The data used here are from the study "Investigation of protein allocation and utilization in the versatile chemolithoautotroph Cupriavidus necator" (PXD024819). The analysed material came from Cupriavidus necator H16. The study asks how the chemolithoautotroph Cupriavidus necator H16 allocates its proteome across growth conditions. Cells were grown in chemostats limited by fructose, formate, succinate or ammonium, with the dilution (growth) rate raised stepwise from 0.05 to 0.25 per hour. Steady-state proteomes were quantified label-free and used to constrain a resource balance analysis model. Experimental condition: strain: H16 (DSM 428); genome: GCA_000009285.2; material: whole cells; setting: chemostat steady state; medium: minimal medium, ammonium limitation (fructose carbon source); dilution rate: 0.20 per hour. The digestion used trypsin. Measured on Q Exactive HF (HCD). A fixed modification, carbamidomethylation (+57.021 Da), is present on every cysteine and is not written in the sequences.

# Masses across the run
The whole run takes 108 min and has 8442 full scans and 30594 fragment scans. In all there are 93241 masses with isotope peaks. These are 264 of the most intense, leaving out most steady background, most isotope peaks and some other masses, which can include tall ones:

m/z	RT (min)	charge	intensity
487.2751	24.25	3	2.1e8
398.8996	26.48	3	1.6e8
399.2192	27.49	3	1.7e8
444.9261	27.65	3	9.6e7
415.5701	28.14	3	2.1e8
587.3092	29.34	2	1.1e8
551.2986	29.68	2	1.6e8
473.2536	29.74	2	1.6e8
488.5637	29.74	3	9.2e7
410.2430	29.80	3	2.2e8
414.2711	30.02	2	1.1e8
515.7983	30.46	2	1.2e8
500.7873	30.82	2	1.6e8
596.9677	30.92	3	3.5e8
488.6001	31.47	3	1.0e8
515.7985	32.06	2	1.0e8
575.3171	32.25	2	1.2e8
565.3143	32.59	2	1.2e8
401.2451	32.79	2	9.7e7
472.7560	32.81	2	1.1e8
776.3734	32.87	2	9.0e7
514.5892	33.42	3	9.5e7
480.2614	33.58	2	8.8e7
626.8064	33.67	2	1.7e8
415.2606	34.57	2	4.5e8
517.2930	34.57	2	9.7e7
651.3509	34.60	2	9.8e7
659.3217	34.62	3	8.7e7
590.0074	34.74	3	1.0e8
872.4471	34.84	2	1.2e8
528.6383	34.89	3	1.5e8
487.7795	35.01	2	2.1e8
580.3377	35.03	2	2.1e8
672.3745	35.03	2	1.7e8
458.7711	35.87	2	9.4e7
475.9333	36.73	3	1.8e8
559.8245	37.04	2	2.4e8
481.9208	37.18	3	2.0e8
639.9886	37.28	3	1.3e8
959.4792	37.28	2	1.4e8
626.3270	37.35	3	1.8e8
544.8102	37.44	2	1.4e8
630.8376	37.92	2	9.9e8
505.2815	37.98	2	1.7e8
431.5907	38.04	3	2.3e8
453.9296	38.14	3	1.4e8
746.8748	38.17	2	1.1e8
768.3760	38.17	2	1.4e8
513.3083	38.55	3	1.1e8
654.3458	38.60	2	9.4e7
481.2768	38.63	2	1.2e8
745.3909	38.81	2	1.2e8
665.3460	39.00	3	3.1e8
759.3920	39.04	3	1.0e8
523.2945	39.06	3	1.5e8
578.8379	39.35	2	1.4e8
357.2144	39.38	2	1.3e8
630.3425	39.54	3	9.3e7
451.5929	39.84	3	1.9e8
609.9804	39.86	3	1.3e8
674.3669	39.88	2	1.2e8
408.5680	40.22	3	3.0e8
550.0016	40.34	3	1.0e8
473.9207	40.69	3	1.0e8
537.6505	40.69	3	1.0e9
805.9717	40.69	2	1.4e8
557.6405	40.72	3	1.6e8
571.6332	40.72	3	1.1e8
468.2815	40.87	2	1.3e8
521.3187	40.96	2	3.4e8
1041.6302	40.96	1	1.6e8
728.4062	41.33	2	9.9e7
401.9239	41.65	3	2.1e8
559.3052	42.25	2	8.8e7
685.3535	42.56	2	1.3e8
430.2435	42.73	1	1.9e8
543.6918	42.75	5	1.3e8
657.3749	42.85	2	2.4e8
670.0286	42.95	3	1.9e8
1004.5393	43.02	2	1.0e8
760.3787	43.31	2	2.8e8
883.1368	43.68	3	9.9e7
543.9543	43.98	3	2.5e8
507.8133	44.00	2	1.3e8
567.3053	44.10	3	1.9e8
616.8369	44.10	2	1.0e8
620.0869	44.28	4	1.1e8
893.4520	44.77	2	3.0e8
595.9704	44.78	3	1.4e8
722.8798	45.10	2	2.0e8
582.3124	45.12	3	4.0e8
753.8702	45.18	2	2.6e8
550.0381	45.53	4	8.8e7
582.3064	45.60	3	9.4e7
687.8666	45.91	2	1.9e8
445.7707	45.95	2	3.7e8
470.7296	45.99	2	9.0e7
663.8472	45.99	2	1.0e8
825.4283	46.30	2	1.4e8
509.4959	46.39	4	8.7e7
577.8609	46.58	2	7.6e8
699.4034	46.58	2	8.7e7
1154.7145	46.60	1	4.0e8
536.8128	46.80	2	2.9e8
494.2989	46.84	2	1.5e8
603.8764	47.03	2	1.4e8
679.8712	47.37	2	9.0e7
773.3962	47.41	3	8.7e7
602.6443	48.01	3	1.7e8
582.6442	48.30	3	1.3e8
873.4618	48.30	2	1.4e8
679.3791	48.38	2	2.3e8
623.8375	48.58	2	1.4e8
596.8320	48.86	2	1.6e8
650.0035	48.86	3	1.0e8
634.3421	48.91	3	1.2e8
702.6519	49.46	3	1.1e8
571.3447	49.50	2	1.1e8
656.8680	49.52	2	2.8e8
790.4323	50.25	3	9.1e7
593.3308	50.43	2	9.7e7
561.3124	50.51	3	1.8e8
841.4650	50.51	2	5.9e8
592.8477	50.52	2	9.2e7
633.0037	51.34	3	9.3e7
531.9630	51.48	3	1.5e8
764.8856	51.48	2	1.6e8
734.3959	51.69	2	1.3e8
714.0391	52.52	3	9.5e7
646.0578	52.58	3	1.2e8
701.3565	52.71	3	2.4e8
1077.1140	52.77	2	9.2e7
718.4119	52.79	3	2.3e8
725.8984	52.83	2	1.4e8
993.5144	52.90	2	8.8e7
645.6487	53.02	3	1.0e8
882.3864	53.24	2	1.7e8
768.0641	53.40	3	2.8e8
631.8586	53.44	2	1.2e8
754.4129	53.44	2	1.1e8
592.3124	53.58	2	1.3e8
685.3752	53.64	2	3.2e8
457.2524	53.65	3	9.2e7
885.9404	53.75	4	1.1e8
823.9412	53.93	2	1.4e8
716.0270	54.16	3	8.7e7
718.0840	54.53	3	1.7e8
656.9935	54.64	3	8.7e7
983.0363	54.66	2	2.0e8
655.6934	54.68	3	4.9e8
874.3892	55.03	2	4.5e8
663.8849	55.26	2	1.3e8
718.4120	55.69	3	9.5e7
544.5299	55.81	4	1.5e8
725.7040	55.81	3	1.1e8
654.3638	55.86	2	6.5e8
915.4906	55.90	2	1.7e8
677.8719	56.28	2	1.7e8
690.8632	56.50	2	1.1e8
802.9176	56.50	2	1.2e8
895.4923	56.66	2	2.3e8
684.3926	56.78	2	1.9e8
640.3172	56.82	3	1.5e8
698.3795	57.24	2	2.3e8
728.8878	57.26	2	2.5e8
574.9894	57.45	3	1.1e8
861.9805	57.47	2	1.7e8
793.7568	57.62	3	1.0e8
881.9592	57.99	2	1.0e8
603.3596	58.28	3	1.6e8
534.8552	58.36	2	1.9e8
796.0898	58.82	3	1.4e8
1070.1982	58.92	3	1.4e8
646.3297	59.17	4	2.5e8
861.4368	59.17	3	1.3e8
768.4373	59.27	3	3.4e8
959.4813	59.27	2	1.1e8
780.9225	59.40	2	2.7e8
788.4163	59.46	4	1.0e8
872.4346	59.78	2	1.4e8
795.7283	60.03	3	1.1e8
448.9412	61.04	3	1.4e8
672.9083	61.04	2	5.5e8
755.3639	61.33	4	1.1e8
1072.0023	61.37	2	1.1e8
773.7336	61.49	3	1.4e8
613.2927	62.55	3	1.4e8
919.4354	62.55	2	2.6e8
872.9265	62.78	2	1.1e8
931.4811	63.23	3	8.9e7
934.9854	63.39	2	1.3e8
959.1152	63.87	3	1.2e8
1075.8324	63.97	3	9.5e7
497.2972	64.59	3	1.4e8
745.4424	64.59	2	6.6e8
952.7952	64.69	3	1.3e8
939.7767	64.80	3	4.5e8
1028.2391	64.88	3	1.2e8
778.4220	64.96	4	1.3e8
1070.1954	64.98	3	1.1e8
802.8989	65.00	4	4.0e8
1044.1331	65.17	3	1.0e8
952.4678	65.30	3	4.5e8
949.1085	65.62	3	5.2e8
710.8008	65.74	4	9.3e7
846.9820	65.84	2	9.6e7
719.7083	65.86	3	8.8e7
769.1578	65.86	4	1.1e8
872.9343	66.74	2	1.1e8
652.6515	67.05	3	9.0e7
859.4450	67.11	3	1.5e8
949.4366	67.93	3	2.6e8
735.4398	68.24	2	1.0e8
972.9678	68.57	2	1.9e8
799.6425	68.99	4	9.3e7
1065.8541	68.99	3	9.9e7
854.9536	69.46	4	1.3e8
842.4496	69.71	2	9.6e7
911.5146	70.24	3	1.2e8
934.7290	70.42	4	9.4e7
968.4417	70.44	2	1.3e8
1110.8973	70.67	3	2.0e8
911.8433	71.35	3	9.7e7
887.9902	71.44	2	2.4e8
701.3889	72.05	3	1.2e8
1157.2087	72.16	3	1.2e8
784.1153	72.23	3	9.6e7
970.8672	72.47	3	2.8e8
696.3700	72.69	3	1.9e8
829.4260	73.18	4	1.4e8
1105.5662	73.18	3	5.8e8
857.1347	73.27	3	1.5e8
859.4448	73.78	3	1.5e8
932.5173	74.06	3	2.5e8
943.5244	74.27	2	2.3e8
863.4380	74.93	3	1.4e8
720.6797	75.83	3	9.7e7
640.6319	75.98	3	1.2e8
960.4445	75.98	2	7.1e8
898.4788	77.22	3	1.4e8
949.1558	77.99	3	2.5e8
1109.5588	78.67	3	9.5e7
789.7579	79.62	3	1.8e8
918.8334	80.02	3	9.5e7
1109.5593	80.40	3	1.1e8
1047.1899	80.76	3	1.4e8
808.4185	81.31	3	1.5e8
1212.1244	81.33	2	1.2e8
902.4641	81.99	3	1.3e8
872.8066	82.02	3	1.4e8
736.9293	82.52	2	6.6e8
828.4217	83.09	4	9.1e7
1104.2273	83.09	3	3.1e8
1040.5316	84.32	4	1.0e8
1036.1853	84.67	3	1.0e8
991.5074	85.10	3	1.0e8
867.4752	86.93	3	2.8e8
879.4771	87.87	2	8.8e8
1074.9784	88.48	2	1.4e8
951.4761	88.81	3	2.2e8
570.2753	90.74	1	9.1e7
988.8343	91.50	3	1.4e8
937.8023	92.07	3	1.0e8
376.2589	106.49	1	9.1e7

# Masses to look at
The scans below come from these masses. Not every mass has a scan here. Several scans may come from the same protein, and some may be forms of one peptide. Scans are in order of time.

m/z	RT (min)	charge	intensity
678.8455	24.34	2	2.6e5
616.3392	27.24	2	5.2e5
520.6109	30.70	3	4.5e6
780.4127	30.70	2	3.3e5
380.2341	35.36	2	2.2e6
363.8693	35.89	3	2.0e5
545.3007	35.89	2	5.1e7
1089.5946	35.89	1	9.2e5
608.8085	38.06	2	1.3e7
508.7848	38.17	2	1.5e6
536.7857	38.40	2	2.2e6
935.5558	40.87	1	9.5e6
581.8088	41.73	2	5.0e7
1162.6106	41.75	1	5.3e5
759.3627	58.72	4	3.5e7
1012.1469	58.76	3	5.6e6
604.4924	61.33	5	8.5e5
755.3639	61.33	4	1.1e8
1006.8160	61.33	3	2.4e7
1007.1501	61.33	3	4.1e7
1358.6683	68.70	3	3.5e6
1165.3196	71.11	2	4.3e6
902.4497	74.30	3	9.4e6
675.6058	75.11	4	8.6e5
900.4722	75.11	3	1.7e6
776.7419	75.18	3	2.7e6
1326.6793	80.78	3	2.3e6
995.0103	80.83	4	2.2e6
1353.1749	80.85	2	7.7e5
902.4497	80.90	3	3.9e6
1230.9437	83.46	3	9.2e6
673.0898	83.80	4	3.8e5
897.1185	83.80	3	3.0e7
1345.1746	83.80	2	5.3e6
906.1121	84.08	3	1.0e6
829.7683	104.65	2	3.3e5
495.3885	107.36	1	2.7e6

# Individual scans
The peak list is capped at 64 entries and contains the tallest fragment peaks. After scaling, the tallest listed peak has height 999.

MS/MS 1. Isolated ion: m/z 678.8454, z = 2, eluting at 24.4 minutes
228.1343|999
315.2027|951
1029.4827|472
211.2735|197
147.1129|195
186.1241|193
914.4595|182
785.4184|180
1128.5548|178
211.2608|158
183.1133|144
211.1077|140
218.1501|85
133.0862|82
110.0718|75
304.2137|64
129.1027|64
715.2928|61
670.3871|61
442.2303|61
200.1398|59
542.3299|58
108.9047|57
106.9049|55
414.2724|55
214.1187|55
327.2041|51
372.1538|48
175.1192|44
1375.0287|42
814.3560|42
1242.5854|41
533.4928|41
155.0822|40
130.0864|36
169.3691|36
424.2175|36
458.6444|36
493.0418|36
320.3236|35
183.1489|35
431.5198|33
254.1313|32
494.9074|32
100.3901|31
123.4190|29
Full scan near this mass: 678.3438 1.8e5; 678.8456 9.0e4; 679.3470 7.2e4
Rank 1: no peptide assigned

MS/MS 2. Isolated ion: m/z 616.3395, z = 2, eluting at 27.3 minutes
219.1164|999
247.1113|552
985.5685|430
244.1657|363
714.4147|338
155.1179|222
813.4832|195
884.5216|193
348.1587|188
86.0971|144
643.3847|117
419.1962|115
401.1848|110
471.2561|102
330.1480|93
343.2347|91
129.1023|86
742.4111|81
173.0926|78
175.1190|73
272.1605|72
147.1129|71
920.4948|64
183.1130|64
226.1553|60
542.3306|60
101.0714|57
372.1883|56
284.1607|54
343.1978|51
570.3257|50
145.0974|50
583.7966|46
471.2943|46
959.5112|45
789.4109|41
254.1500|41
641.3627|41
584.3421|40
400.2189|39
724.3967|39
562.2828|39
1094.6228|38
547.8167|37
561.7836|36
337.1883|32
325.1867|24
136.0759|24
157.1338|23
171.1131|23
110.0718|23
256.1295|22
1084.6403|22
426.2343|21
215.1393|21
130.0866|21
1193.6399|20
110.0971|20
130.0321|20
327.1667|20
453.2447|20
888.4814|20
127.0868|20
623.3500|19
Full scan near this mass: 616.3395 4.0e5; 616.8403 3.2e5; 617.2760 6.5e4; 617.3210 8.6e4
Rank 1: M(+15.99)VTAVATAQVPK, probability 0.99
Peak labels: imm(Q) (101.0714), y1-H2O (129.1023), y1-NH3 (130.0866), internal TA-CO (145.0974), y1 (147.1129), internal AV (171.1131), internal TA (173.0926), b2-CH4SO (183.1130), a2 (219.1164), y2-H2O (226.1553), y2 (244.1657), b2 (247.1113), internal VTA-H2O (254.1500), internal VTA (272.1605), b3-CH4SO (284.1607), internal QVP (325.1867), b3-H2O (330.1480), internal TAVA (343.1978), y3 (343.2347), b3 (348.1587), internal ATAQ (372.1883), internal TAQV (400.2189), b4-H2O (401.1848), b4 (419.1962), y4 (471.2943), y5 (542.3306), precursor-CH4SO(2+) (584.3421), y7 (714.4147), y8 (813.4832), y9 (884.5216), y10 (985.5685), y11 (1084.6403)

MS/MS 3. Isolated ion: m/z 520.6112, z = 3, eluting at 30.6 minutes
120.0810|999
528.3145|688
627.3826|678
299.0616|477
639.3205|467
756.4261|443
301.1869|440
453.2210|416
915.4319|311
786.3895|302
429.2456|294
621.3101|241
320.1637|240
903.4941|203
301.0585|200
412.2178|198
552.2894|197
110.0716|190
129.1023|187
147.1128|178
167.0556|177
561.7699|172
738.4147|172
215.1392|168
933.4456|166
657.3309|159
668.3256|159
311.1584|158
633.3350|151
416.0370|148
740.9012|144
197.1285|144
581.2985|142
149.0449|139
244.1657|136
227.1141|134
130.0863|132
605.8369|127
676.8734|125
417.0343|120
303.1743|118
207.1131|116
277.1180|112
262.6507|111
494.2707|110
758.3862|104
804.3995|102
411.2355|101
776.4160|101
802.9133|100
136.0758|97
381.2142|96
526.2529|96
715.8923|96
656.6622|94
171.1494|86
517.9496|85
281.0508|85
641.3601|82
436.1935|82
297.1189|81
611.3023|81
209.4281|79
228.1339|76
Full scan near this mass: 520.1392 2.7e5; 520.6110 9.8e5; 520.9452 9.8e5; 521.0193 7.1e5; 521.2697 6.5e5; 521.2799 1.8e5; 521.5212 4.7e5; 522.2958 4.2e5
Rank 1: EGQRVSFEVVQGPK, probability 0.99
Peak labels: imm(F) (120.0810), y1-H2O (129.1023), y1-NH3 (130.0863), y1 (147.1128), b4-H2O(2+) (227.1141), internal VQ (228.1339), y2 (244.1657), internal FE (277.1180), b3-H2O (297.1189), y3 (301.1869), b6-H2O(2+) (320.1637), y4-H2O (411.2355), y4-NH3 (412.2178), y4 (429.2456), b4-H2O (453.2210), y5 (528.3145), b5-H2O (552.2894), y6 (627.3826), b6-H2O (639.3205), b6 (657.3309), y13(2+) (715.8923), y7-H2O (738.4147), y7 (756.4261), b7-H2O (786.3895), b7 (804.3995), y8 (903.4941), b8-H2O (915.4319), b8 (933.4456)

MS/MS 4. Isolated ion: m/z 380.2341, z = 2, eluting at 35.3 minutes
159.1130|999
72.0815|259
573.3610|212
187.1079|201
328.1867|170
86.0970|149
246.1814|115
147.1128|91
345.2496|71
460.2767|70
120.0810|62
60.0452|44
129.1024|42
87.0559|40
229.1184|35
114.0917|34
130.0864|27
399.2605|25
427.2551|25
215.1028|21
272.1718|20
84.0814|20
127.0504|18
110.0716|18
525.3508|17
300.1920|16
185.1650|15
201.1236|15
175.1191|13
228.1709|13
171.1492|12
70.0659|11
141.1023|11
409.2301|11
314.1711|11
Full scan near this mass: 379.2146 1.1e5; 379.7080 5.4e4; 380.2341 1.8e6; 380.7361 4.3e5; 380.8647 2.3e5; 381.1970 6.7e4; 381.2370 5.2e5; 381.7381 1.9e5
Rank 1: SVLDVVK, probability 0.99
Peak labels: a1 (60.0452), imm(V) (72.0815), imm(K-NH3) (84.0814), imm(L/I) (86.0970), y1-H2O (129.1024), y1-NH3 (130.0864), y1 (147.1128), a2 (159.1130), b2 (187.1079), internal LD-CO (201.1236), internal DV (215.1028), y2-H2O (228.1709), internal LD (229.1184), y2 (246.1814), b3 (300.1920), internal DVV (314.1711), internal VLD (328.1867), y3 (345.2496), internal VLDV (427.2551), y4 (460.2767), y5 (573.3610)

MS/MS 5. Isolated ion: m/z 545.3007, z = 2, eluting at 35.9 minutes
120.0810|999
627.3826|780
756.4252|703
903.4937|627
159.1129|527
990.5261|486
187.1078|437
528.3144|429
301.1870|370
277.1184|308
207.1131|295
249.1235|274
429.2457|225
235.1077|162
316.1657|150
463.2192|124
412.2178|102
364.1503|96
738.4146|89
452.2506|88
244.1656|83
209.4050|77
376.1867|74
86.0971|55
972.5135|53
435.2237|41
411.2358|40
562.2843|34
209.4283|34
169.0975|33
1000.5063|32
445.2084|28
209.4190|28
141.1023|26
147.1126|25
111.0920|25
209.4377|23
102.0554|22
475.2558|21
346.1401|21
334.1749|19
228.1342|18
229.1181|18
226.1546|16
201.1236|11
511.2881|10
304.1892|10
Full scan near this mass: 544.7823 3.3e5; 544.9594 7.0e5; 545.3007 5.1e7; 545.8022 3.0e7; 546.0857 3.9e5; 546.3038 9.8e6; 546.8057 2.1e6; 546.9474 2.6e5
Relative to scan 3, this peptide measures about 470.22 Da lighter. Recurring here: scan 3's y1, y2, y3, y4, y5, y6, y7 and y8. Moved by the same mass: that scan's b6 to 187.1078 (b2 here), b7 to 334.1749 (b3 here), b8 to 463.2192 (b4 here).
Rank 1: VSFEVVQGPK, probability 0.99
Peak labels: imm(E) (102.0554), imm(F) (120.0810), y1 (147.1126), a2 (159.1129), b2-H2O (169.0975), b2 (187.1078), internal EV-CO (201.1236), internal SF-CO (207.1131), y2-H2O (226.1546), internal VQ (228.1342), internal EV (229.1181), internal SF (235.1077), y2 (244.1656), internal FE-CO (249.1235), internal FE (277.1184), y3 (301.1870), b3-H2O (316.1657), b3 (334.1749), internal SFE-H2O (346.1401), internal SFE (364.1503), internal FEV (376.1867), y4-H2O (411.2358), y4-NH3 (412.2178), y4 (429.2457), a4 (435.2237), b4-H2O (445.2084), y8(2+) (452.2506), b4 (463.2192), internal FEVV (475.2558), y5-NH3 (511.2881), y5 (528.3144), b5 (562.2843), y6 (627.3826), y7-H2O (738.4146), y7 (756.4252), y8 (903.4937), y9-H2O (972.5135), y9 (990.5261)

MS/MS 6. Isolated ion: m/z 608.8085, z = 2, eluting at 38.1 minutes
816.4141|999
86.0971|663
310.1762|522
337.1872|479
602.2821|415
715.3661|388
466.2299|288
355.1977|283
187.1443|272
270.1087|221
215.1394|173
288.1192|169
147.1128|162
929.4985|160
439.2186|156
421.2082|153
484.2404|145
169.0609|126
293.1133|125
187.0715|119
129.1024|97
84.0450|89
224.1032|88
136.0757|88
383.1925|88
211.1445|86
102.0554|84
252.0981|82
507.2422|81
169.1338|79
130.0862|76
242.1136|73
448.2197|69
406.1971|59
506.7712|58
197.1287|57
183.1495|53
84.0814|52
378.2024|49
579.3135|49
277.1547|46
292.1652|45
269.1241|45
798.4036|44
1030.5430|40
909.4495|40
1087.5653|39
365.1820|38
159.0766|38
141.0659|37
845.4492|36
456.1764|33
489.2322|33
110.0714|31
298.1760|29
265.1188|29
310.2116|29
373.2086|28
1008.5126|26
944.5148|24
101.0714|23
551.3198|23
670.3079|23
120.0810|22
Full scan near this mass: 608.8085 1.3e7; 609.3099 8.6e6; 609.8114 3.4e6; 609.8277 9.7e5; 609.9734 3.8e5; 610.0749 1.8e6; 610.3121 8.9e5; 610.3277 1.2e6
Rank 1: EGTITLYEYK, probability 0.99
Peak labels: imm(E-H2O) (84.0450), imm(K-NH3) (84.0814), imm(L/I) (86.0971), a1 (102.0554), y1-H2O (129.1024), y1-NH3 (130.0862), imm(Y) (136.0757), y1 (147.1128), a2 (159.0766), b2-H2O (169.0609), b2 (187.0715), internal TI-CO (187.1443), internal TI-H2O (197.1287), internal TI (215.1394), internal YE-CO (265.1188), b3-H2O (270.1087), internal LY (277.1547), b3 (288.1192), y2-H2O (292.1652), internal YE (293.1133), y2 (310.1762), internal GTIT (373.2086), internal TLY (378.2024), b4-H2O (383.1925), internal LYE (406.1971), y3-H2O (421.2082), y3 (439.2186), internal YEY (456.1764), b5-H2O (484.2404), y8-H2O(2+) (506.7712), internal TLYE (507.2422), y4 (602.2821), y5 (715.3661), y6-H2O (798.4036), y6 (816.4141), y7 (929.4985), y8 (1030.5430), y9 (1087.5653)

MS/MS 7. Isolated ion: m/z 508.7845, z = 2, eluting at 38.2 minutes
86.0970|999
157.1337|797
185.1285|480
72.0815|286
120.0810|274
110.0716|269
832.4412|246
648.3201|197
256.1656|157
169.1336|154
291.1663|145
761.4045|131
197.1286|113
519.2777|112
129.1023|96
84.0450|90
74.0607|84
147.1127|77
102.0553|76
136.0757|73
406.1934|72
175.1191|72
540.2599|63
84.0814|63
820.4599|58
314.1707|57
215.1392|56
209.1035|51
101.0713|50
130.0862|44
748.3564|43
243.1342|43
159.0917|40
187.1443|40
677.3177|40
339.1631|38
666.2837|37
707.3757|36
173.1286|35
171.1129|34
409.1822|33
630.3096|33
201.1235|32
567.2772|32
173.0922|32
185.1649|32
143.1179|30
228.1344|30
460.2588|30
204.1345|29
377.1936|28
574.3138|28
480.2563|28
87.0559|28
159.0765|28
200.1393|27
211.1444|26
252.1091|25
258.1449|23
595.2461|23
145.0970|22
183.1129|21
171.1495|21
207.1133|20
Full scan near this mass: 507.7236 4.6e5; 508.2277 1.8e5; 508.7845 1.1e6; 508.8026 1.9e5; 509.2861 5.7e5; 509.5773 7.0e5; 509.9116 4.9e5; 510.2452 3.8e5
Rank 1: ALALELDSGK, probability 0.99
Peak labels: imm(E-H2O) (84.0450), imm(K-NH3) (84.0814), imm(L/I) (86.0970), imm(E) (102.0553), y1-H2O (129.1023), y1-NH3 (130.0862), y1 (147.1127), a2 (157.1337), b2 (185.1285), y2 (204.1345), internal LE-CO (215.1392), internal LE (243.1342), b3 (256.1656), y3 (291.1663), internal ALE (314.1707), y4 (406.1934), y5 (519.2777), y6-H2O (630.3096), y6 (648.3201), y7 (761.4045), y8 (832.4412)
Apparently also in the isolation window: HNLDDAIAHFSMR [z=3] - y1 (175.1191), b2 (252.1091), y4 (540.2599), b5 (595.2461), b6 (666.2837), y5 (677.3177), y6 (748.3564)

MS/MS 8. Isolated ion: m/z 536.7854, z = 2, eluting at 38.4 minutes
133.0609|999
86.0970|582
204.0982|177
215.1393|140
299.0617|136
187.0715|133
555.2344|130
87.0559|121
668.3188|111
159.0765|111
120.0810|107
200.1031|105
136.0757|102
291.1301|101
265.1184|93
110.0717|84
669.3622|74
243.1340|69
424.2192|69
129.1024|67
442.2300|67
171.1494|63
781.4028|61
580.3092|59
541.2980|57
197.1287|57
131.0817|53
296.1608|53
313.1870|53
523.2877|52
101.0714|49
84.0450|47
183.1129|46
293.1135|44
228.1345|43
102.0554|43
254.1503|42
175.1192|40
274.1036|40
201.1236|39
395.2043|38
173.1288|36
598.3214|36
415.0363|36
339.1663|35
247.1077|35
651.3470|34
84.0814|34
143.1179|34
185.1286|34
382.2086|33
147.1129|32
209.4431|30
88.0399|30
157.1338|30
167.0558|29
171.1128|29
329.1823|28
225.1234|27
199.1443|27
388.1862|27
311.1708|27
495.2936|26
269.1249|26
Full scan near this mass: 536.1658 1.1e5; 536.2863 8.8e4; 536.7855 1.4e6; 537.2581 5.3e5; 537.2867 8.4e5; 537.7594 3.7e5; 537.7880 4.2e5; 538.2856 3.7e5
Rank 1: IAEQVQQEK, probability 0.90
Peak labels: imm(E-H2O) (84.0450), imm(K-NH3) (84.0814), imm(L/I) (86.0970), imm(Q) (101.0714), imm(E) (102.0554), y1-H2O (129.1024), y1 (147.1129), a2 (157.1338), b2 (185.1286), b3-H2O (296.1608), b4-H2O (424.2192), b4 (442.2300), b5-H2O (523.2877), b5 (541.2980), b6-H2O (651.3470), b6 (669.3622)

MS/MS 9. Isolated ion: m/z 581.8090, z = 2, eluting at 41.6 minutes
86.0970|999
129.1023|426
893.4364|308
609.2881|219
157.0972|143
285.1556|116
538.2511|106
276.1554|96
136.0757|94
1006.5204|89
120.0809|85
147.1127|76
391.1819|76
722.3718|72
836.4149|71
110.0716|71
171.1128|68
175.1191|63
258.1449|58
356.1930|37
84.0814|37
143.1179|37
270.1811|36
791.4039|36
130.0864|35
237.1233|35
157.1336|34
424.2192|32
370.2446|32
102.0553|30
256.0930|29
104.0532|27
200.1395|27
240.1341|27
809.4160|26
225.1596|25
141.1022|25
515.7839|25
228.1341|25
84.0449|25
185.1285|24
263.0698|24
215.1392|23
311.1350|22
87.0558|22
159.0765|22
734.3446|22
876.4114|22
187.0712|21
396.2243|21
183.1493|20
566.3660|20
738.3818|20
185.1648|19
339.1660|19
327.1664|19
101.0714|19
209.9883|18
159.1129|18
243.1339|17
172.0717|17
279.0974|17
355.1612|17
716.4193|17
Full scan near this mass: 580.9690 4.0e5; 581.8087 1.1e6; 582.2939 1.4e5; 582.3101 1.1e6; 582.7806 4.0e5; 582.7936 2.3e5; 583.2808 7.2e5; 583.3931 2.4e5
Rank 1: GVIGNIAFDEK, probability 0.99
Peak labels: imm(E-H2O) (84.0449), imm(K-NH3) (84.0814), imm(L/I) (86.0970), imm(N) (87.0558), imm(E) (102.0553), imm(F) (120.0809), a2 (129.1023), y1-NH3 (130.0864), internal IG-CO (143.1179), y1 (147.1127), b2 (157.0972), internal IA-CO (157.1336), internal IG (171.1128), internal GN (172.0717), internal IA (185.1285), internal NI-CO (200.1395), internal NI (228.1341), y2-H2O (258.1449), b3 (270.1811), y2 (276.1554), internal IGN (285.1556), internal GNIA (356.1930), y3 (391.1819), b5-NH3 (424.2192), y4 (538.2511), y5 (609.2881), y6 (722.3718), y7 (836.4149), y8-NH3 (876.4114), y8 (893.4364), y9 (1006.5204)

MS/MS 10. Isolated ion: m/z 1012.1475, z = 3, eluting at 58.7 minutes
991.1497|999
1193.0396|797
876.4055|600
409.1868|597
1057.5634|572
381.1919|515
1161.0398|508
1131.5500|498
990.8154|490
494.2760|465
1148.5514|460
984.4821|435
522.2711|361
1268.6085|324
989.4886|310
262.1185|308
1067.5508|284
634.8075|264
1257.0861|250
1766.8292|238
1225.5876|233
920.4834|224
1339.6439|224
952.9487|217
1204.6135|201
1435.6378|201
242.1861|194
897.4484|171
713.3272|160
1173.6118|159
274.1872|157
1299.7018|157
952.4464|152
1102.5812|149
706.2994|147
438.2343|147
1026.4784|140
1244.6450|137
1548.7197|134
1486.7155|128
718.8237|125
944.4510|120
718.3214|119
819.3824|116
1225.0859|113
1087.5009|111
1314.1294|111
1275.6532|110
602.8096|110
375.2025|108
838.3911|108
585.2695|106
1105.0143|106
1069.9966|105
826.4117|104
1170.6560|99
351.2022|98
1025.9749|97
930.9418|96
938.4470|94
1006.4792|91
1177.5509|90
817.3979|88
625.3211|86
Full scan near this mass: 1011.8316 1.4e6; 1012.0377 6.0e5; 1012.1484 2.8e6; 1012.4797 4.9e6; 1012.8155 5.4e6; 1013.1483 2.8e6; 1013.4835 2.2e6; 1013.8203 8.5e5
Rank 1: GFGFIKPDEGEEELFAHFSAIQM(+15.99)SGFK, probability 0.99
Peak labels: internal IK (242.1861), b3 (262.1185), y3 (351.2022), a4 (381.1919), b4 (409.1868), y4 (438.2343), a5 (494.2760), b5 (522.2711), y5 (585.2695), y11-CH4SO(2+) (602.8096), y11(2+) (634.8075), y6 (713.3272), b13(2+) (718.3214), b13(2+) isotope (718.8237), y7 (826.4117), y8 (897.4484), y9-CH4SO (920.4834), b17(2+) (952.4464), b17(2+) isotope (952.9487), y9 (984.4821), precursor-CH4SO(3+) (990.8154), precursor-CH4SO(3+) isotope (991.1497), precursor-NH3(3+) (1006.4792), b18(2+) (1025.9749), b18(2+) isotope (1026.4784), y10-CH4SO (1067.5508), b20(2+) (1105.0143), y10 (1131.5500), y21-CH4SO(2+) (1161.0398), b11 (1177.5509), y21(2+) (1193.0396), y11-CH4SO (1204.6135), y22-CH4SO(2+) (1225.0859), b22(2+) (1225.5876), y22(2+) (1257.0861), y11 (1268.6085), y12-CH4SO (1275.6532), y12 (1339.6439), b13 (1435.6378), y13 (1486.7155), b14 (1548.7197), b16 (1766.8292)

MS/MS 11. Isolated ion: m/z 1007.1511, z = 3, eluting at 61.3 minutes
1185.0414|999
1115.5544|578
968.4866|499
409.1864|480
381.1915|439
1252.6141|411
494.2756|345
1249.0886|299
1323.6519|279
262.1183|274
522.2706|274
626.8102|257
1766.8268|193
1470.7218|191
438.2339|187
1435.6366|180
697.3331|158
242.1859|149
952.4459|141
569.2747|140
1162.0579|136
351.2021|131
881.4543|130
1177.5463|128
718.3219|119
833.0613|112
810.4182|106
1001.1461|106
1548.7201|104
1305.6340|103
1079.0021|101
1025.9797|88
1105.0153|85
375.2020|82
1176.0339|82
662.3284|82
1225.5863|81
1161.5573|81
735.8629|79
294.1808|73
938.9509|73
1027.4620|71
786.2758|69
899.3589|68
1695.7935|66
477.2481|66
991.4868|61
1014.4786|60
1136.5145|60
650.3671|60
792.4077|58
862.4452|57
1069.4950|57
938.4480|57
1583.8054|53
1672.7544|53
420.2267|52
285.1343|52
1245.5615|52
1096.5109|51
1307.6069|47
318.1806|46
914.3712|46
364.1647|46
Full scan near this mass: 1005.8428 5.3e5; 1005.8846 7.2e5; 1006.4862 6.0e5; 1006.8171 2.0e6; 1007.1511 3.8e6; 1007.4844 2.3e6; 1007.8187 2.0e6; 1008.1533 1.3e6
Rank 1: GFGFIKPDEGEEELFAHFSAIQMSGFK via the M+1 peak, probability 0.99
Peak labels: internal IK (242.1859), b3 (262.1183), internal HF (285.1343), y2 (294.1808), internal GFI (318.1806), y3 (351.2021), a4 (381.1915), b4 (409.1864), y4-H2O (420.2267), y4 (438.2339), a5 (494.2756), b5 (522.2706), y5 (569.2747), y11(2+) (626.8102), b6 (650.3671), y12(2+) (662.3284), y6 (697.3331), b13(2+) (718.3219), y13(2+) (735.8629), y14(2+) (792.4077), y7 (810.4182), b8 (862.4452), y8 (881.4543), b17(2+) (952.4459), y9 (968.4866), b9 (991.4868), precursor-NH3(3+) (1001.1461), y18(2+) (1014.4786), b18(2+) (1025.9797), b19(2+) (1069.4950), y19(2+) (1079.0021), b20-NH3(2+) (1096.5109), b20(2+) (1105.0153), y10 (1115.5544), y20(2+) (1136.5145), b21(2+) (1161.5573), b21(2+) isotope (1162.0579), y21-H2O(2+) (1176.0339), b11 (1177.5463), y21(2+) (1185.0414), b22(2+) (1225.5863), y22(2+) (1249.0886), y11 (1252.6141), y23(2+) (1305.6340), y12 (1323.6519), b13 (1435.6366), y13 (1470.7218), b14 (1548.7201), y14 (1583.8054), b15 (1695.7935), b16 (1766.8268)

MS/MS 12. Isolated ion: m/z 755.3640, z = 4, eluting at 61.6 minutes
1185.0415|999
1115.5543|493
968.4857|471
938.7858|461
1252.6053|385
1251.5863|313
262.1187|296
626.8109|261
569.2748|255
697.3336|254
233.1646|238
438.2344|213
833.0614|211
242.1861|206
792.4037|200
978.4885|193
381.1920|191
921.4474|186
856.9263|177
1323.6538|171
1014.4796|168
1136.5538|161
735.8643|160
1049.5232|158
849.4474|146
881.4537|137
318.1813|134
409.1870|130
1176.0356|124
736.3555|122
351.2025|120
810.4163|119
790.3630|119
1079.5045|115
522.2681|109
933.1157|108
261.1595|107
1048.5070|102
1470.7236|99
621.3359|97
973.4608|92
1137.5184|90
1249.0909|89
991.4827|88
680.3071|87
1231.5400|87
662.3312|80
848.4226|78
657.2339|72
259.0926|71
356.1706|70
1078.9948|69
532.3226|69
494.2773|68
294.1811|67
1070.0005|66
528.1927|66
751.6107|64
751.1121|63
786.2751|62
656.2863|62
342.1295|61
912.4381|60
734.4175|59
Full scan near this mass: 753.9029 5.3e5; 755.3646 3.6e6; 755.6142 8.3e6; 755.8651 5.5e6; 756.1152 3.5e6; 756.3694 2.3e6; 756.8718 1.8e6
Against scan 10, this peptide measures about 15.99 Da lighter. Recurring here: scan 10's b3, b4, b5, y3 and y4. Moved by the same mass: that scan's y5 to 569.2748, y6 to 697.3336, y7 to 810.4163, y8 to 881.4537, y9 to 968.4857.
Rank 1: GFGFIKPDEGEEELFAHFSAIQMSGFK, probability 0.99
Peak labels: internal FI-CO (233.1646), internal IK (242.1861), internal EE (259.0926), internal FI (261.1595), b3 (262.1187), y2 (294.1811), internal GFI (318.1813), internal PDE (342.1295), y3 (351.2025), internal FAH (356.1706), a4 (381.1920), b4 (409.1870), y4 (438.2344), a5 (494.2773), b5 (522.2681), internal PDEGE (528.1927), y5 (569.2748), y11(2+) (626.8109), internal PDEGEE (657.2339), y12(2+) (662.3312), y6-NH3 (680.3071), y6 (697.3336), y13(2+) (735.8643), precursor-NH3(4+) (751.1121), y21(3+) (790.3630), y14(2+) (792.4037), y7 (810.4163), y22(3+) (833.0614), y15(2+) (856.9263), y8 (881.4537), y16-H2O(2+) (912.4381), y16(2+) (921.4474), y25(3+) (938.7858), y9 (968.4857), b9 (991.4827), y18(2+) (1014.4796), b10 (1048.5070), y19-H2O(2+) (1070.0005), y19(2+) (1078.9948), y19(2+) isotope (1079.5045), y10 (1115.5543), y21-H2O(2+) (1176.0356), y21(2+) (1185.0415), y22(2+) (1249.0909), y11 (1252.6053), y12 (1323.6538), y13 (1470.7236)

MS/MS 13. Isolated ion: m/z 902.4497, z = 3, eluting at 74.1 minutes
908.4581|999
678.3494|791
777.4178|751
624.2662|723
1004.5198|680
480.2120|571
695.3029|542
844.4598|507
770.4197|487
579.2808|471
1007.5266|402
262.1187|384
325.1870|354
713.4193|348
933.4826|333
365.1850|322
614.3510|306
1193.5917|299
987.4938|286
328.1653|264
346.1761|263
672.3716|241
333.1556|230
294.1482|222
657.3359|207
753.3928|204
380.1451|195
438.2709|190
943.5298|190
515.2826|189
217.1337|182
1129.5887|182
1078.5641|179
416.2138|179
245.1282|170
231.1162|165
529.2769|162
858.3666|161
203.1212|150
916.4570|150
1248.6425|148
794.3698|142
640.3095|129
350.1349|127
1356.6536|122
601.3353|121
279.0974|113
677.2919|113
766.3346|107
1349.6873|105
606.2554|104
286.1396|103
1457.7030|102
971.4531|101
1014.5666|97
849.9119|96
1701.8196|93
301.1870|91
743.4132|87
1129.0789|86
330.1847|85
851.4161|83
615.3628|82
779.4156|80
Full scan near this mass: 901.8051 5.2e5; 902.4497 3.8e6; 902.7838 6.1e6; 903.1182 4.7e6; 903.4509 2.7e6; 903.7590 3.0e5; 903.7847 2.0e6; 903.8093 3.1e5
Rank 1: FNAPVQIYAPFTYDAVMVVVDAM(+15.99)K, probability 0.99
Peak labels: internal VM-CO (203.1212), internal PF-CO (217.1337), internal VM (231.1162), internal PF (245.1282), b2 (262.1187), internal YD (279.0974), internal DAV (286.1396), y2 (294.1482), y3-CH4SO (301.1870), internal PVQ (325.1870), internal PFT-H2O (328.1653), internal VMV (330.1847), b3 (333.1556), internal PFT (346.1761), internal YDA (350.1349), y3 (365.1850), internal TYD (380.1451), y4-CH4SO (416.2138), internal PVQI (438.2709), y4 (480.2120), y5-CH4SO (515.2826), b5 (529.2769), y5 (579.2808), internal PVQIY (601.3353), y6-CH4SO (614.3510), internal PFTYD (624.2662), b6-NH3 (640.3095), b6 (657.3359), internal PVQIYA (672.3716), y6 (678.3494), internal PFTYDA (695.3029), y7-CH4SO (713.4193), b7-NH3 (753.3928), b7 (770.4197), y7 (777.4178), y14-NH3(2+) (794.3698), y8-CH4SO (844.4598), y15(2+) (851.4161), y8 (908.4581), b8-NH3 (916.4570), b8 (933.4826), y9-CH4SO (943.5298), b9-NH3 (987.4938), b9 (1004.5198), y9 (1007.5266), y10-CH4SO (1014.5666), y10 (1078.5641), y11-CH4SO (1129.5887), y11 (1193.5917), b11 (1248.6425), b12 (1349.6873), y12 (1356.6536), y13 (1457.7030), y15 (1701.8196)

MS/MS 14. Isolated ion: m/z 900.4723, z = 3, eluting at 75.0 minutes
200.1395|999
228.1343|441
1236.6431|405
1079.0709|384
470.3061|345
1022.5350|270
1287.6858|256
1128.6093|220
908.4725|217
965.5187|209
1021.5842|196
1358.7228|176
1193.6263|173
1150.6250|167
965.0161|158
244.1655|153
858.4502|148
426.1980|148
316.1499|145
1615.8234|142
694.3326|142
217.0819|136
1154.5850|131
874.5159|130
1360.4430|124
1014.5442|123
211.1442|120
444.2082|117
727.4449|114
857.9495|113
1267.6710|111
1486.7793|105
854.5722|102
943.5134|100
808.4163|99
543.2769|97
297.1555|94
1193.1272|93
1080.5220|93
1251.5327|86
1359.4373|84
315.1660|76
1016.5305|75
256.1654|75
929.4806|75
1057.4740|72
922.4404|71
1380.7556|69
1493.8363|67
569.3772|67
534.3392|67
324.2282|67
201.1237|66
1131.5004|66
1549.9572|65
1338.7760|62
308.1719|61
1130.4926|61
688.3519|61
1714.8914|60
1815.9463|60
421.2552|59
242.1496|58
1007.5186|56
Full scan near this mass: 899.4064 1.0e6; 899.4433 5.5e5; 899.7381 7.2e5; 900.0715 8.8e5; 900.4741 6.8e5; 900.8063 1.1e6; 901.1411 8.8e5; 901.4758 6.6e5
Rank 1: NISEVLDLTVEQAHEFFSAVPVVR, probability 0.99
Peak labels: a2 (200.1395), internal IS (201.1237), internal SE (217.0819), b2 (228.1343), b3-H2O (297.1555), b3 (315.1660), internal SEV (316.1499), b4-H2O (426.1980), b4 (444.2082), y4 (470.3061), b5 (543.2769), y5 (569.3772), y7 (727.4449), y14(2+) (808.4163), y15(2+) (857.9495), y15(2+) isotope (858.4502), y8 (874.5159), y16(2+) (908.4725), y17(2+) (965.0161), y17(2+) isotope (965.5187), y9 (1021.5842), y18(2+) (1022.5350), y19(2+) (1079.0709), y20(2+) (1128.6093), y10 (1150.6250), y21(2+) (1193.1272), y21(2+) isotope (1193.6263), y22(2+) (1236.6431), y11 (1287.6858), y12 (1358.7228), y13 (1486.7793), y14 (1615.8234), y15 (1714.8914), y16 (1815.9463)

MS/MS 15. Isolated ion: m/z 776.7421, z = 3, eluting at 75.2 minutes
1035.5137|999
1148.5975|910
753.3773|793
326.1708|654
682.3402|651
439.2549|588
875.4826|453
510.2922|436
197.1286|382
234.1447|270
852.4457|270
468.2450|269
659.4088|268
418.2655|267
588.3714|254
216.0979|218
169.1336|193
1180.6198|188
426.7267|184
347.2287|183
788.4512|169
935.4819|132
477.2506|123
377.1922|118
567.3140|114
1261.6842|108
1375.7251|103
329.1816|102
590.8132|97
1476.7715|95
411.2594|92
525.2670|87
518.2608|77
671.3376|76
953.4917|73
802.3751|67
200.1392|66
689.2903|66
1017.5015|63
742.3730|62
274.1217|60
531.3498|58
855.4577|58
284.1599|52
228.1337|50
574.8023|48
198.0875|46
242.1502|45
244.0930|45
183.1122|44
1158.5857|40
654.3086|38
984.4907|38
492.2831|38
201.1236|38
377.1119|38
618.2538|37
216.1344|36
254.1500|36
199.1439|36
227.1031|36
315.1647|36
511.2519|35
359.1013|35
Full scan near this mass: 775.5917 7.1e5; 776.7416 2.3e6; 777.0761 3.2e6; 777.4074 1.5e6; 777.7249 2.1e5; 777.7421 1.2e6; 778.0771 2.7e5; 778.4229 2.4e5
Rank 1: (+26.02)-VAELAGDAVTNIICSEAGLALSK, probability 0.90
Peak labels: a2 (169.1336), b2 (197.1286), internal TN-H2O (198.0875), internal NI-CO (200.1392), y4-NH3(2+) (201.1236), internal TN (216.0979), y2-H2O (216.1344), internal NI (228.1337), y2 (234.1447), internal LAG (242.1502), internal AGD (244.0930), internal IC (274.1217), internal VTN (315.1647), b3 (326.1708), internal TNI (329.1816), y3 (347.2287), internal CSE-H2O (359.1013), internal CSE (377.1119), a4 (411.2594), y4 (418.2655), b4 (439.2549), b5-H2O (492.2831), b5 (510.2922), y10(2+) (518.2608), y5 (531.3498), b6 (567.3140), y11(2+) (574.8023), y6 (588.3714), y7 (659.4088), b7 (682.3402), b8 (753.3773), y8 (788.4512), b9 (852.4457), y9 (875.4826), b10-H2O (935.4819), b10 (953.4917), y10-H2O (1017.5015), y10 (1035.5137), y11 (1148.5975), b12 (1180.6198), y12 (1261.6842), y13 (1375.7251), y14 (1476.7715)

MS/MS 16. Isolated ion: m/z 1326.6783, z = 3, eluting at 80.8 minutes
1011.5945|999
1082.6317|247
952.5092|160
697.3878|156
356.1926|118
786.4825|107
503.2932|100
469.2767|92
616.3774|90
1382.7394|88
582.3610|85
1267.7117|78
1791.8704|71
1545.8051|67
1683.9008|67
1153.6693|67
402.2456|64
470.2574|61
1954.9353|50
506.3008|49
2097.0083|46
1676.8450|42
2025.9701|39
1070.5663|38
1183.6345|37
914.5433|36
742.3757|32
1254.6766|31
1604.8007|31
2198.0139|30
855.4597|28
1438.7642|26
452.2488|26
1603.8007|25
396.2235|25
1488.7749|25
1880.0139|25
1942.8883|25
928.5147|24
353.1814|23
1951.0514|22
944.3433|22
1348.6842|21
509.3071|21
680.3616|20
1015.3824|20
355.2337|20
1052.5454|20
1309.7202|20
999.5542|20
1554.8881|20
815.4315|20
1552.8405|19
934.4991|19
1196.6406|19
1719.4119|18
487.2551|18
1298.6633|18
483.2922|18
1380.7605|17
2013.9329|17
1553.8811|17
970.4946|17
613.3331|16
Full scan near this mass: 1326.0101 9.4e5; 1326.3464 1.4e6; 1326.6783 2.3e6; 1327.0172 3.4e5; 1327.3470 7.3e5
Rank 1: VQQLLDPGTPFLELSQLAAYDMYDNAAPGAGIITGIGR via the M+2 peak, probability 0.99
Peak labels: internal PGTP (353.1814), internal QLL (355.2337), b3 (356.1926), internal PGAGI (396.2235), y4 (402.2456), b4-NH3 (452.2488), b4 (469.2767), internal QLLD (470.2574), internal QQLL (483.2922), internal PFLE (487.2551), y5 (503.2932), y11(2+) (506.3008), internal PGAGII (509.3071), b5 (582.3610), internal PGTPFL (613.3331), y6 (616.3774), b6-NH3 (680.3616), b6 (697.3878), y8 (786.4825), y10 (914.5433), b9-H2O (934.4991), b9 (952.5092), y11 (1011.5945), y12 (1082.6317), y13 (1153.6693), b11 (1196.6406), y14 (1267.7117), b12 (1309.7202), y15 (1382.7394), b13 (1438.7642), y16 (1545.8051), y17 (1676.8450), y18 (1791.8704), b17 (1880.0139), b18 (1951.0514), y19 (1954.9353), y20 (2025.9701), y21 (2097.0083)

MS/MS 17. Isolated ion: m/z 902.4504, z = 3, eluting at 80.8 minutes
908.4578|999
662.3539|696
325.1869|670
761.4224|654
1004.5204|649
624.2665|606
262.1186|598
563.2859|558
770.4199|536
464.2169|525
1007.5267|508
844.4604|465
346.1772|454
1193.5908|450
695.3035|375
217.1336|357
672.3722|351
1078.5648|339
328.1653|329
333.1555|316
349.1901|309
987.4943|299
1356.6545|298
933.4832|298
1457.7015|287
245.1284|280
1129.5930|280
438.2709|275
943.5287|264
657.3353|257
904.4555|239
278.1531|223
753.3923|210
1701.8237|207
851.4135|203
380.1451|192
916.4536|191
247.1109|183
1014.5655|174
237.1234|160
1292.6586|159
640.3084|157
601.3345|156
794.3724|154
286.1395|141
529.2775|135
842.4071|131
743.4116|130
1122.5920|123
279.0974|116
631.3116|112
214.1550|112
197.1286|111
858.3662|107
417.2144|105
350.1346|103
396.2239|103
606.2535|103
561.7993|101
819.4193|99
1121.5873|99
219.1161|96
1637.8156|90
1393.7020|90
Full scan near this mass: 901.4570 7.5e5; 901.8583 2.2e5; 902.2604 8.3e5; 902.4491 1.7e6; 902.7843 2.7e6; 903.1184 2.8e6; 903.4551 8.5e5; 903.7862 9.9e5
Same precursor as scan 13, but 7 min later. A modification may sit on another residue here, which would move the fragments between the two sites. Recurring here: scan 13's y8, y9, y10, y11, y12, y13, y15 and y15(2+).
Rank 1: FNAPVQIYAPFTYDAVM(+15.99)VVVDAMK, probability 0.99
Peak labels: internal PV (197.1286), internal PF-CO (217.1336), internal VM(+15.99)-CO (219.1161), internal PF (245.1284), internal VM(+15.99) (247.1109), b2 (262.1186), y2 (278.1531), internal YD (279.0974), internal DAV (286.1395), internal PVQ (325.1869), internal PFT-H2O (328.1653), b3 (333.1555), internal PFT (346.1772), y3 (349.1901), internal YDA (350.1346), internal TYD (380.1451), internal APVQ (396.2239), internal APFT (417.2144), internal PVQI (438.2709), y4 (464.2169), b5 (529.2775), y5 (563.2859), internal PVQIY (601.3345), internal PFTYD (624.2665), b6-NH3 (640.3084), b6 (657.3353), y6 (662.3539), internal PVQIYA (672.3722), internal PFTYDA (695.3035), y7-H2O (743.4116), b7-NH3 (753.3923), y7 (761.4224), b7 (770.4199), y14-NH3(2+) (794.3724), y15-CH4SO(2+) (819.4193), y15-H2O(2+) (842.4071), y8-CH4SO (844.4604), y15(2+) (851.4135), y8 (908.4578), b8-NH3 (916.4536), b8 (933.4832), y9-CH4SO (943.5287), b9-NH3 (987.4943), b9 (1004.5204), y9 (1007.5267), y10-CH4SO (1014.5655), y10 (1078.5648), y11-CH4SO (1129.5930), y11 (1193.5908), y12-CH4SO (1292.6586), y12 (1356.6545), y13-CH4SO (1393.7020), y13 (1457.7015), y15-CH4SO (1637.8156), y15 (1701.8237)

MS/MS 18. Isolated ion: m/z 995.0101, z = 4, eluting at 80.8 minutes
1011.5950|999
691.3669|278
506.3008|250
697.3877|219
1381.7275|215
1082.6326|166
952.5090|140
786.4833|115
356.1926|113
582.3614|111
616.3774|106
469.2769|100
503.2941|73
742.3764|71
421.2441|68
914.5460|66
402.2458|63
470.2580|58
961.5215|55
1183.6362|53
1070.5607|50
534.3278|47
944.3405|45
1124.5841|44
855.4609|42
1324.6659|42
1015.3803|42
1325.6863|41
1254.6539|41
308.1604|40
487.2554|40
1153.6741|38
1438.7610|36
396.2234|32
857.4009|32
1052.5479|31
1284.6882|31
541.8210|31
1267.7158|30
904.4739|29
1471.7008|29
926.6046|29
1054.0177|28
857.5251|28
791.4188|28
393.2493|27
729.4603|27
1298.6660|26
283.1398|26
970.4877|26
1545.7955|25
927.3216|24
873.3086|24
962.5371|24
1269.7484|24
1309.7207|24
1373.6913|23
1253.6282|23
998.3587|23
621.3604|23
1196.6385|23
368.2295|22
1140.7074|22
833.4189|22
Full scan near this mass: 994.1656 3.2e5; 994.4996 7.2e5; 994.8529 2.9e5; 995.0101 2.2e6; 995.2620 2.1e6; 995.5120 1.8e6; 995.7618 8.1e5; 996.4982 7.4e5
Rank 1: VQQLLDPGTPFLELSQLAAYDMYDNAAPGAGIITGIGR via the M+1 peak, probability 0.99
Peak labels: internal PGAG (283.1398), b3 (356.1926), internal PGAGI (396.2234), y4 (402.2458), b4 (469.2769), internal QLLD (470.2580), internal PFLE (487.2554), y5 (503.2941), y11(2+) (506.3008), y12(2+) (541.8210), b5 (582.3614), y6 (616.3774), b6 (697.3877), y7 (729.4603), y8 (786.4833), y9 (857.5251), y10 (914.5460), b9 (952.5090), y11 (1011.5950), y12 (1082.6326), y13 (1153.6741), b11 (1196.6385), y14 (1267.7158), b12 (1309.7207), b13 (1438.7610), y16 (1545.7955)

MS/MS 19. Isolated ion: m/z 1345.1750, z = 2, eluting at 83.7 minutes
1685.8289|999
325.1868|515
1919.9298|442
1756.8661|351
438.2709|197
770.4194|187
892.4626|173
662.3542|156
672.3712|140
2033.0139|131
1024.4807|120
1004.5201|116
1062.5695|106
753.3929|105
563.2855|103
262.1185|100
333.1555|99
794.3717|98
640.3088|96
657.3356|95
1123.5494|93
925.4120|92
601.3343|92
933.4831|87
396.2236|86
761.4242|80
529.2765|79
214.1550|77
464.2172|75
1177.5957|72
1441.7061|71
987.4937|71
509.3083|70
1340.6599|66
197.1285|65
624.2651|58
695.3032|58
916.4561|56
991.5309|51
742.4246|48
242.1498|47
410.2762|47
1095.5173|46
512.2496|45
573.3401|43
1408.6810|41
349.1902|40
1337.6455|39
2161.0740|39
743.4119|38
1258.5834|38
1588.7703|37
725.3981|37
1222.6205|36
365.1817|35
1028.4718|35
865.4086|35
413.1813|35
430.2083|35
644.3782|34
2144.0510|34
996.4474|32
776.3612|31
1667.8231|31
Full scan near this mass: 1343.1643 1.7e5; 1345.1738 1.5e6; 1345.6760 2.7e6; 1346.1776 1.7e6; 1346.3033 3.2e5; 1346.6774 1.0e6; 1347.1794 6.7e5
Relative to scan 13, this peptide measures about 15.99 Da lighter. Recurring here: that scan's b2, b3, b5, b6, b7, b8 and b9. Shifted by that mass: that scan's y3 to 349.1902, y4 to 464.2172, y5 to 563.2855, y6 to 662.3542, y7 to 761.4242.
Rank 1: FNAPVQIYAPFTYDAVMVVVDAMK, probability 0.99
Peak labels: internal PV (197.1285), internal QI-CO (214.1550), internal QI (242.1498), b2 (262.1185), internal PVQ (325.1868), b3 (333.1555), y3 (349.1902), internal APVQ (396.2236), b4-NH3 (413.1813), b4 (430.2083), internal PVQI (438.2709), y4 (464.2172), b5-NH3 (512.2496), b5 (529.2765), y5 (563.2855), internal PVQIY (601.3343), internal PFTYD (624.2651), b6-NH3 (640.3088), b6 (657.3356), y6 (662.3542), internal PVQIYA (672.3712), internal PFTYDA (695.3032), a7 (742.4246), y7-H2O (743.4119), b7-NH3 (753.3929), y7 (761.4242), b7 (770.4194), y8 (892.4626), b8-NH3 (916.4561), b8 (933.4831), b9-NH3 (987.4937), y9 (991.5309), b9 (1004.5201), y10 (1062.5695), y11 (1177.5957), y12 (1340.6599), y13 (1441.7061), y14 (1588.7703), y15-H2O (1667.8231), y15 (1685.8289), y16 (1756.8661), y17 (1919.9298), y18 (2033.0139), y19-NH3 (2144.0510), y19 (2161.0740)

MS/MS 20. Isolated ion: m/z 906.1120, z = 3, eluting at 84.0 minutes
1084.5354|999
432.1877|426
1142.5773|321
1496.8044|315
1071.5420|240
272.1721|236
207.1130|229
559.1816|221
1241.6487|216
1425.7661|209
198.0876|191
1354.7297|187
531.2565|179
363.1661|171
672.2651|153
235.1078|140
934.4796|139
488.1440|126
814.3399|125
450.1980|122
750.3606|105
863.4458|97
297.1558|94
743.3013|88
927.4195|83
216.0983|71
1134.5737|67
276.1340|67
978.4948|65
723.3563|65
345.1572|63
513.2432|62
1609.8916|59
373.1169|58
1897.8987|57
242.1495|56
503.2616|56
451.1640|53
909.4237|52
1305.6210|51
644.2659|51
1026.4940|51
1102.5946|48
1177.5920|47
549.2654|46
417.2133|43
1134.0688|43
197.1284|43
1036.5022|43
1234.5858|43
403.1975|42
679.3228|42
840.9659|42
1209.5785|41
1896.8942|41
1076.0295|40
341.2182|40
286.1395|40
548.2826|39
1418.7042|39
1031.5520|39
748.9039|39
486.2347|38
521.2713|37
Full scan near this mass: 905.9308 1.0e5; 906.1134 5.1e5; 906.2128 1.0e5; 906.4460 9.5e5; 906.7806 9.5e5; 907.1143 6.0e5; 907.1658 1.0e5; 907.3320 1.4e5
Rank 1: SFQSVPDCDAIAALVAHAIAMFEPR, probability 0.99
Peak labels: internal VP (197.1284), internal QS-H2O (198.0876), a2 (207.1130), internal QS (216.0983), b2 (235.1078), y2 (272.1721), internal FQ (276.1340), b3-H2O (345.1572), b3 (363.1661), internal PDC (373.1169), b4-H2O (432.1877), b4 (450.1980), internal PDCD (488.1440), a5 (521.2713), b5-H2O (531.2565), y4 (548.2826), b5 (549.2654), internal PDCDA (559.1816), internal PDCDAI (672.2651), y5 (679.3228), y14(2+) (748.9039), y6 (750.3606), y16(2+) (840.9659), y7 (863.4458), y8 (934.4796), y18(2+) (978.4948), y9 (1071.5420), b21-H2O(2+) (1076.0295), y20(2+) (1084.5354), y21(2+) (1134.0688), y21(2+) isotope (1134.5737), y10 (1142.5773), y22(2+) (1177.5920), y11 (1241.6487), y12 (1354.7297), y13 (1425.7661), y14 (1496.8044), y15 (1609.8916)

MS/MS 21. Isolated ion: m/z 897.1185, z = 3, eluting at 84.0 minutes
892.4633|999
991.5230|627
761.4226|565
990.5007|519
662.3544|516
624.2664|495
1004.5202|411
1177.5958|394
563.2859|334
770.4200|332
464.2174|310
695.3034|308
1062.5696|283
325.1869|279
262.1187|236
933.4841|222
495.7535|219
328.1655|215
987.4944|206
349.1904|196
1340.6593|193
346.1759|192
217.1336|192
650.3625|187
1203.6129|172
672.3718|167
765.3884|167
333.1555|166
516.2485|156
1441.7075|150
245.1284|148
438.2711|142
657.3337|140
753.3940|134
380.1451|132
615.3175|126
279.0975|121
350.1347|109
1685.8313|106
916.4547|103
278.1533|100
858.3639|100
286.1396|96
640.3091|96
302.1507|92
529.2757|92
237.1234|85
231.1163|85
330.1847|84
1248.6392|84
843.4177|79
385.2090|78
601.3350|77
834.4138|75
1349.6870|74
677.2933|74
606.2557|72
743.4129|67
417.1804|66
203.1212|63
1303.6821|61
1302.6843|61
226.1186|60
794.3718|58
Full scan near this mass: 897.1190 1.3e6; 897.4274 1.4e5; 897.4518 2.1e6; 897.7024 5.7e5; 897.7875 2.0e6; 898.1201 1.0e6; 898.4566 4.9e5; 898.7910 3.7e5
Same neutral mass as scan 19, at another charge and at about the same time. Shared peaks include scan 19's y7, y8, y9, y10, y11, y12, y13 and y15.
Rank 1: FNAPVQIYAPFTYDAVMVVVDAMK, probability 0.99
Peak labels: internal VM-CO (203.1212), internal PF-CO (217.1336), internal VM (231.1163), internal PF (245.1284), b2 (262.1187), y2 (278.1533), internal YD (279.0975), internal DAV (286.1396), internal AVM (302.1507), internal PVQ (325.1869), internal PFT-H2O (328.1655), internal VMV (330.1847), b3 (333.1555), internal PFT (346.1759), y3 (349.1904), internal YDA (350.1347), internal TYD (380.1451), internal VVDA (385.2090), internal DAVM (417.1804), internal PVQI (438.2711), y4 (464.2174), b5 (529.2757), y5 (563.2859), internal PVQIY (601.3350), internal PFTYD (624.2664), b6-NH3 (640.3091), b6 (657.3337), y6 (662.3544), internal PVQIYA (672.3718), internal PFTYDA (695.3034), y7-H2O (743.4129), b7-NH3 (753.3940), y7 (761.4226), b7 (770.4200), y15-H2O(2+) (834.4138), y15(2+) (843.4177), y8 (892.4633), b8-NH3 (916.4547), b8 (933.4841), b9-NH3 (987.4944), y9 (991.5230), b9 (1004.5202), y10 (1062.5696), y11 (1177.5958), b11 (1248.6392), y12 (1340.6593), b12 (1349.6870), y13 (1441.7075), y15 (1685.8313)

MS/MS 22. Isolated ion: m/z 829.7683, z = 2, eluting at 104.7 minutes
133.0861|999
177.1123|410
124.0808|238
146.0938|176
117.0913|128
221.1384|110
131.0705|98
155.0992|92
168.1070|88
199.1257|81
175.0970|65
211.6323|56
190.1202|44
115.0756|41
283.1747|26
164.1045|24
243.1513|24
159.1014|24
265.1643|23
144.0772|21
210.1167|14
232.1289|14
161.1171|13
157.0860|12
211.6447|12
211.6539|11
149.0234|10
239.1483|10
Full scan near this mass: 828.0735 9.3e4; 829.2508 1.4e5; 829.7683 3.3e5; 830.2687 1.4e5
Rank 1: none found

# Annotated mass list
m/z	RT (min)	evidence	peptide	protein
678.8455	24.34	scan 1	unknown	-
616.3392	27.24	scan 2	M(+15.99)VTAVATAQVPK	Carboxyltransferase (Q0KF92)
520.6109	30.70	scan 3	EGQRVSFEVVQGPK	Cold shock-like protein CspA (Q0K792)
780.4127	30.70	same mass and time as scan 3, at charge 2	EGQRVSFEVVQGPK	Cold shock-like protein CspA (Q0K792)
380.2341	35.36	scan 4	SVLDVVK	livK2
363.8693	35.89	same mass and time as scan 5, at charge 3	VSFEVVQGPK	Cold shock-like protein CspA (Q0K792)
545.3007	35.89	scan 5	VSFEVVQGPK	Cold shock-like protein CspA (Q0K792)
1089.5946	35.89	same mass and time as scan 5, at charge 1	VSFEVVQGPK	Cold shock-like protein CspA (Q0K792)
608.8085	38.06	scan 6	EGTITLYEYK	livK2
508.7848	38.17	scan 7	ALALELDSGK	uvrA1
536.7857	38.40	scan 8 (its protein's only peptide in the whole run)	IAEQVQQEK	histidine kinase (Q0K6Q8) (rests on one peptide)
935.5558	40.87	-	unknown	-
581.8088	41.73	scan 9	GVIGNIAFDEK	livK2
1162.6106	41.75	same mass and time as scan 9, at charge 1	GVIGNIAFDEK	livK2
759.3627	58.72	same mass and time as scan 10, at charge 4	GFGFIKPDEGEEELFAHFSAIQM(+15.99)SGFK	Cold shock-like protein CspA (Q0K792)
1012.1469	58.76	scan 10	GFGFIKPDEGEEELFAHFSAIQM(+15.99)SGFK	Cold shock-like protein CspA (Q0K792)
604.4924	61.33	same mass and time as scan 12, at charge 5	GFGFIKPDEGEEELFAHFSAIQMSGFK	Cold shock-like protein CspA (Q0K792)
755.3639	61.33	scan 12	GFGFIKPDEGEEELFAHFSAIQMSGFK	Cold shock-like protein CspA (Q0K792)
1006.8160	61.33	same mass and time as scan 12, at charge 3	GFGFIKPDEGEEELFAHFSAIQMSGFK	Cold shock-like protein CspA (Q0K792)
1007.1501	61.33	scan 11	GFGFIKPDEGEEELFAHFSAIQMSGFK via the M+1 peak	Cold shock-like protein CspA (Q0K792)
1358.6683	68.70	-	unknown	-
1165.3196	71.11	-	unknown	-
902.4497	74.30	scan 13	FNAPVQIYAPFTYDAVMVVVDAM(+15.99)K	livK2
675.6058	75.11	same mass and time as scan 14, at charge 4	NISEVLDLTVEQAHEFFSAVPVVR	uvrA1
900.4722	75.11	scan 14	NISEVLDLTVEQAHEFFSAVPVVR	uvrA1
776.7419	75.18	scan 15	(+26.02)-VAELAGDAVTNIICSEAGLALSK	livK2
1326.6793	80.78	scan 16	VQQLLDPGTPFLELSQLAAYDMYDNAAPGAGIITGIGR via the M+2 peak	Carboxyltransferase (Q0KF92)
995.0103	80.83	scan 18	VQQLLDPGTPFLELSQLAAYDMYDNAAPGAGIITGIGR via the M+1 peak	Carboxyltransferase (Q0KF92)
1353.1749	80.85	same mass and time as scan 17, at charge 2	FNAPVQIYAPFTYDAVM(+15.99)VVVDAMK	livK2
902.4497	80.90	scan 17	FNAPVQIYAPFTYDAVM(+15.99)VVVDAMK	livK2
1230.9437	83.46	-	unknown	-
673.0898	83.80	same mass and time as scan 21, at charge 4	FNAPVQIYAPFTYDAVMVVVDAMK	livK2
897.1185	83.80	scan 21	FNAPVQIYAPFTYDAVMVVVDAMK	livK2
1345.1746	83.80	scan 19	FNAPVQIYAPFTYDAVMVVVDAMK	livK2
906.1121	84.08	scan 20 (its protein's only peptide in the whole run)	SFQSVPDCDAIAALVAHAIAMFEPR	tssE (rests on one peptide)
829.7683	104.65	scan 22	unknown	-
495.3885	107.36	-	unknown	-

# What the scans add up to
- Scans 2, 16 and 18: 2 peptides of Carboxyltransferase (H16_A0177, Q0KF92). These scans cover residues 60-97 and 397-408 of its 535 residues.
- Scans 3, 5, 10, 11 and 12: 3 peptides of Cold shock-like protein CspA (H16_A3054, Q0K792). These scans cover residues 14-40 and 44-57 of its 68 residues.
- Scans 4, 6, 9, 13, 15, 17, 19 and 21: 5 peptides of ABC-type transporter, periplasmic component: HAAT family (livK2, Q0K7B6). These scans cover residues 283-305, 320-343, 364-374, 379-388 and 393-399 of its 400 residues.
- Scans 7 and 14: 2 peptides of UvrABC system protein A (uvrA1, Q0KEM1). These scans cover residues 242-251 and 795-818 of its 953 residues.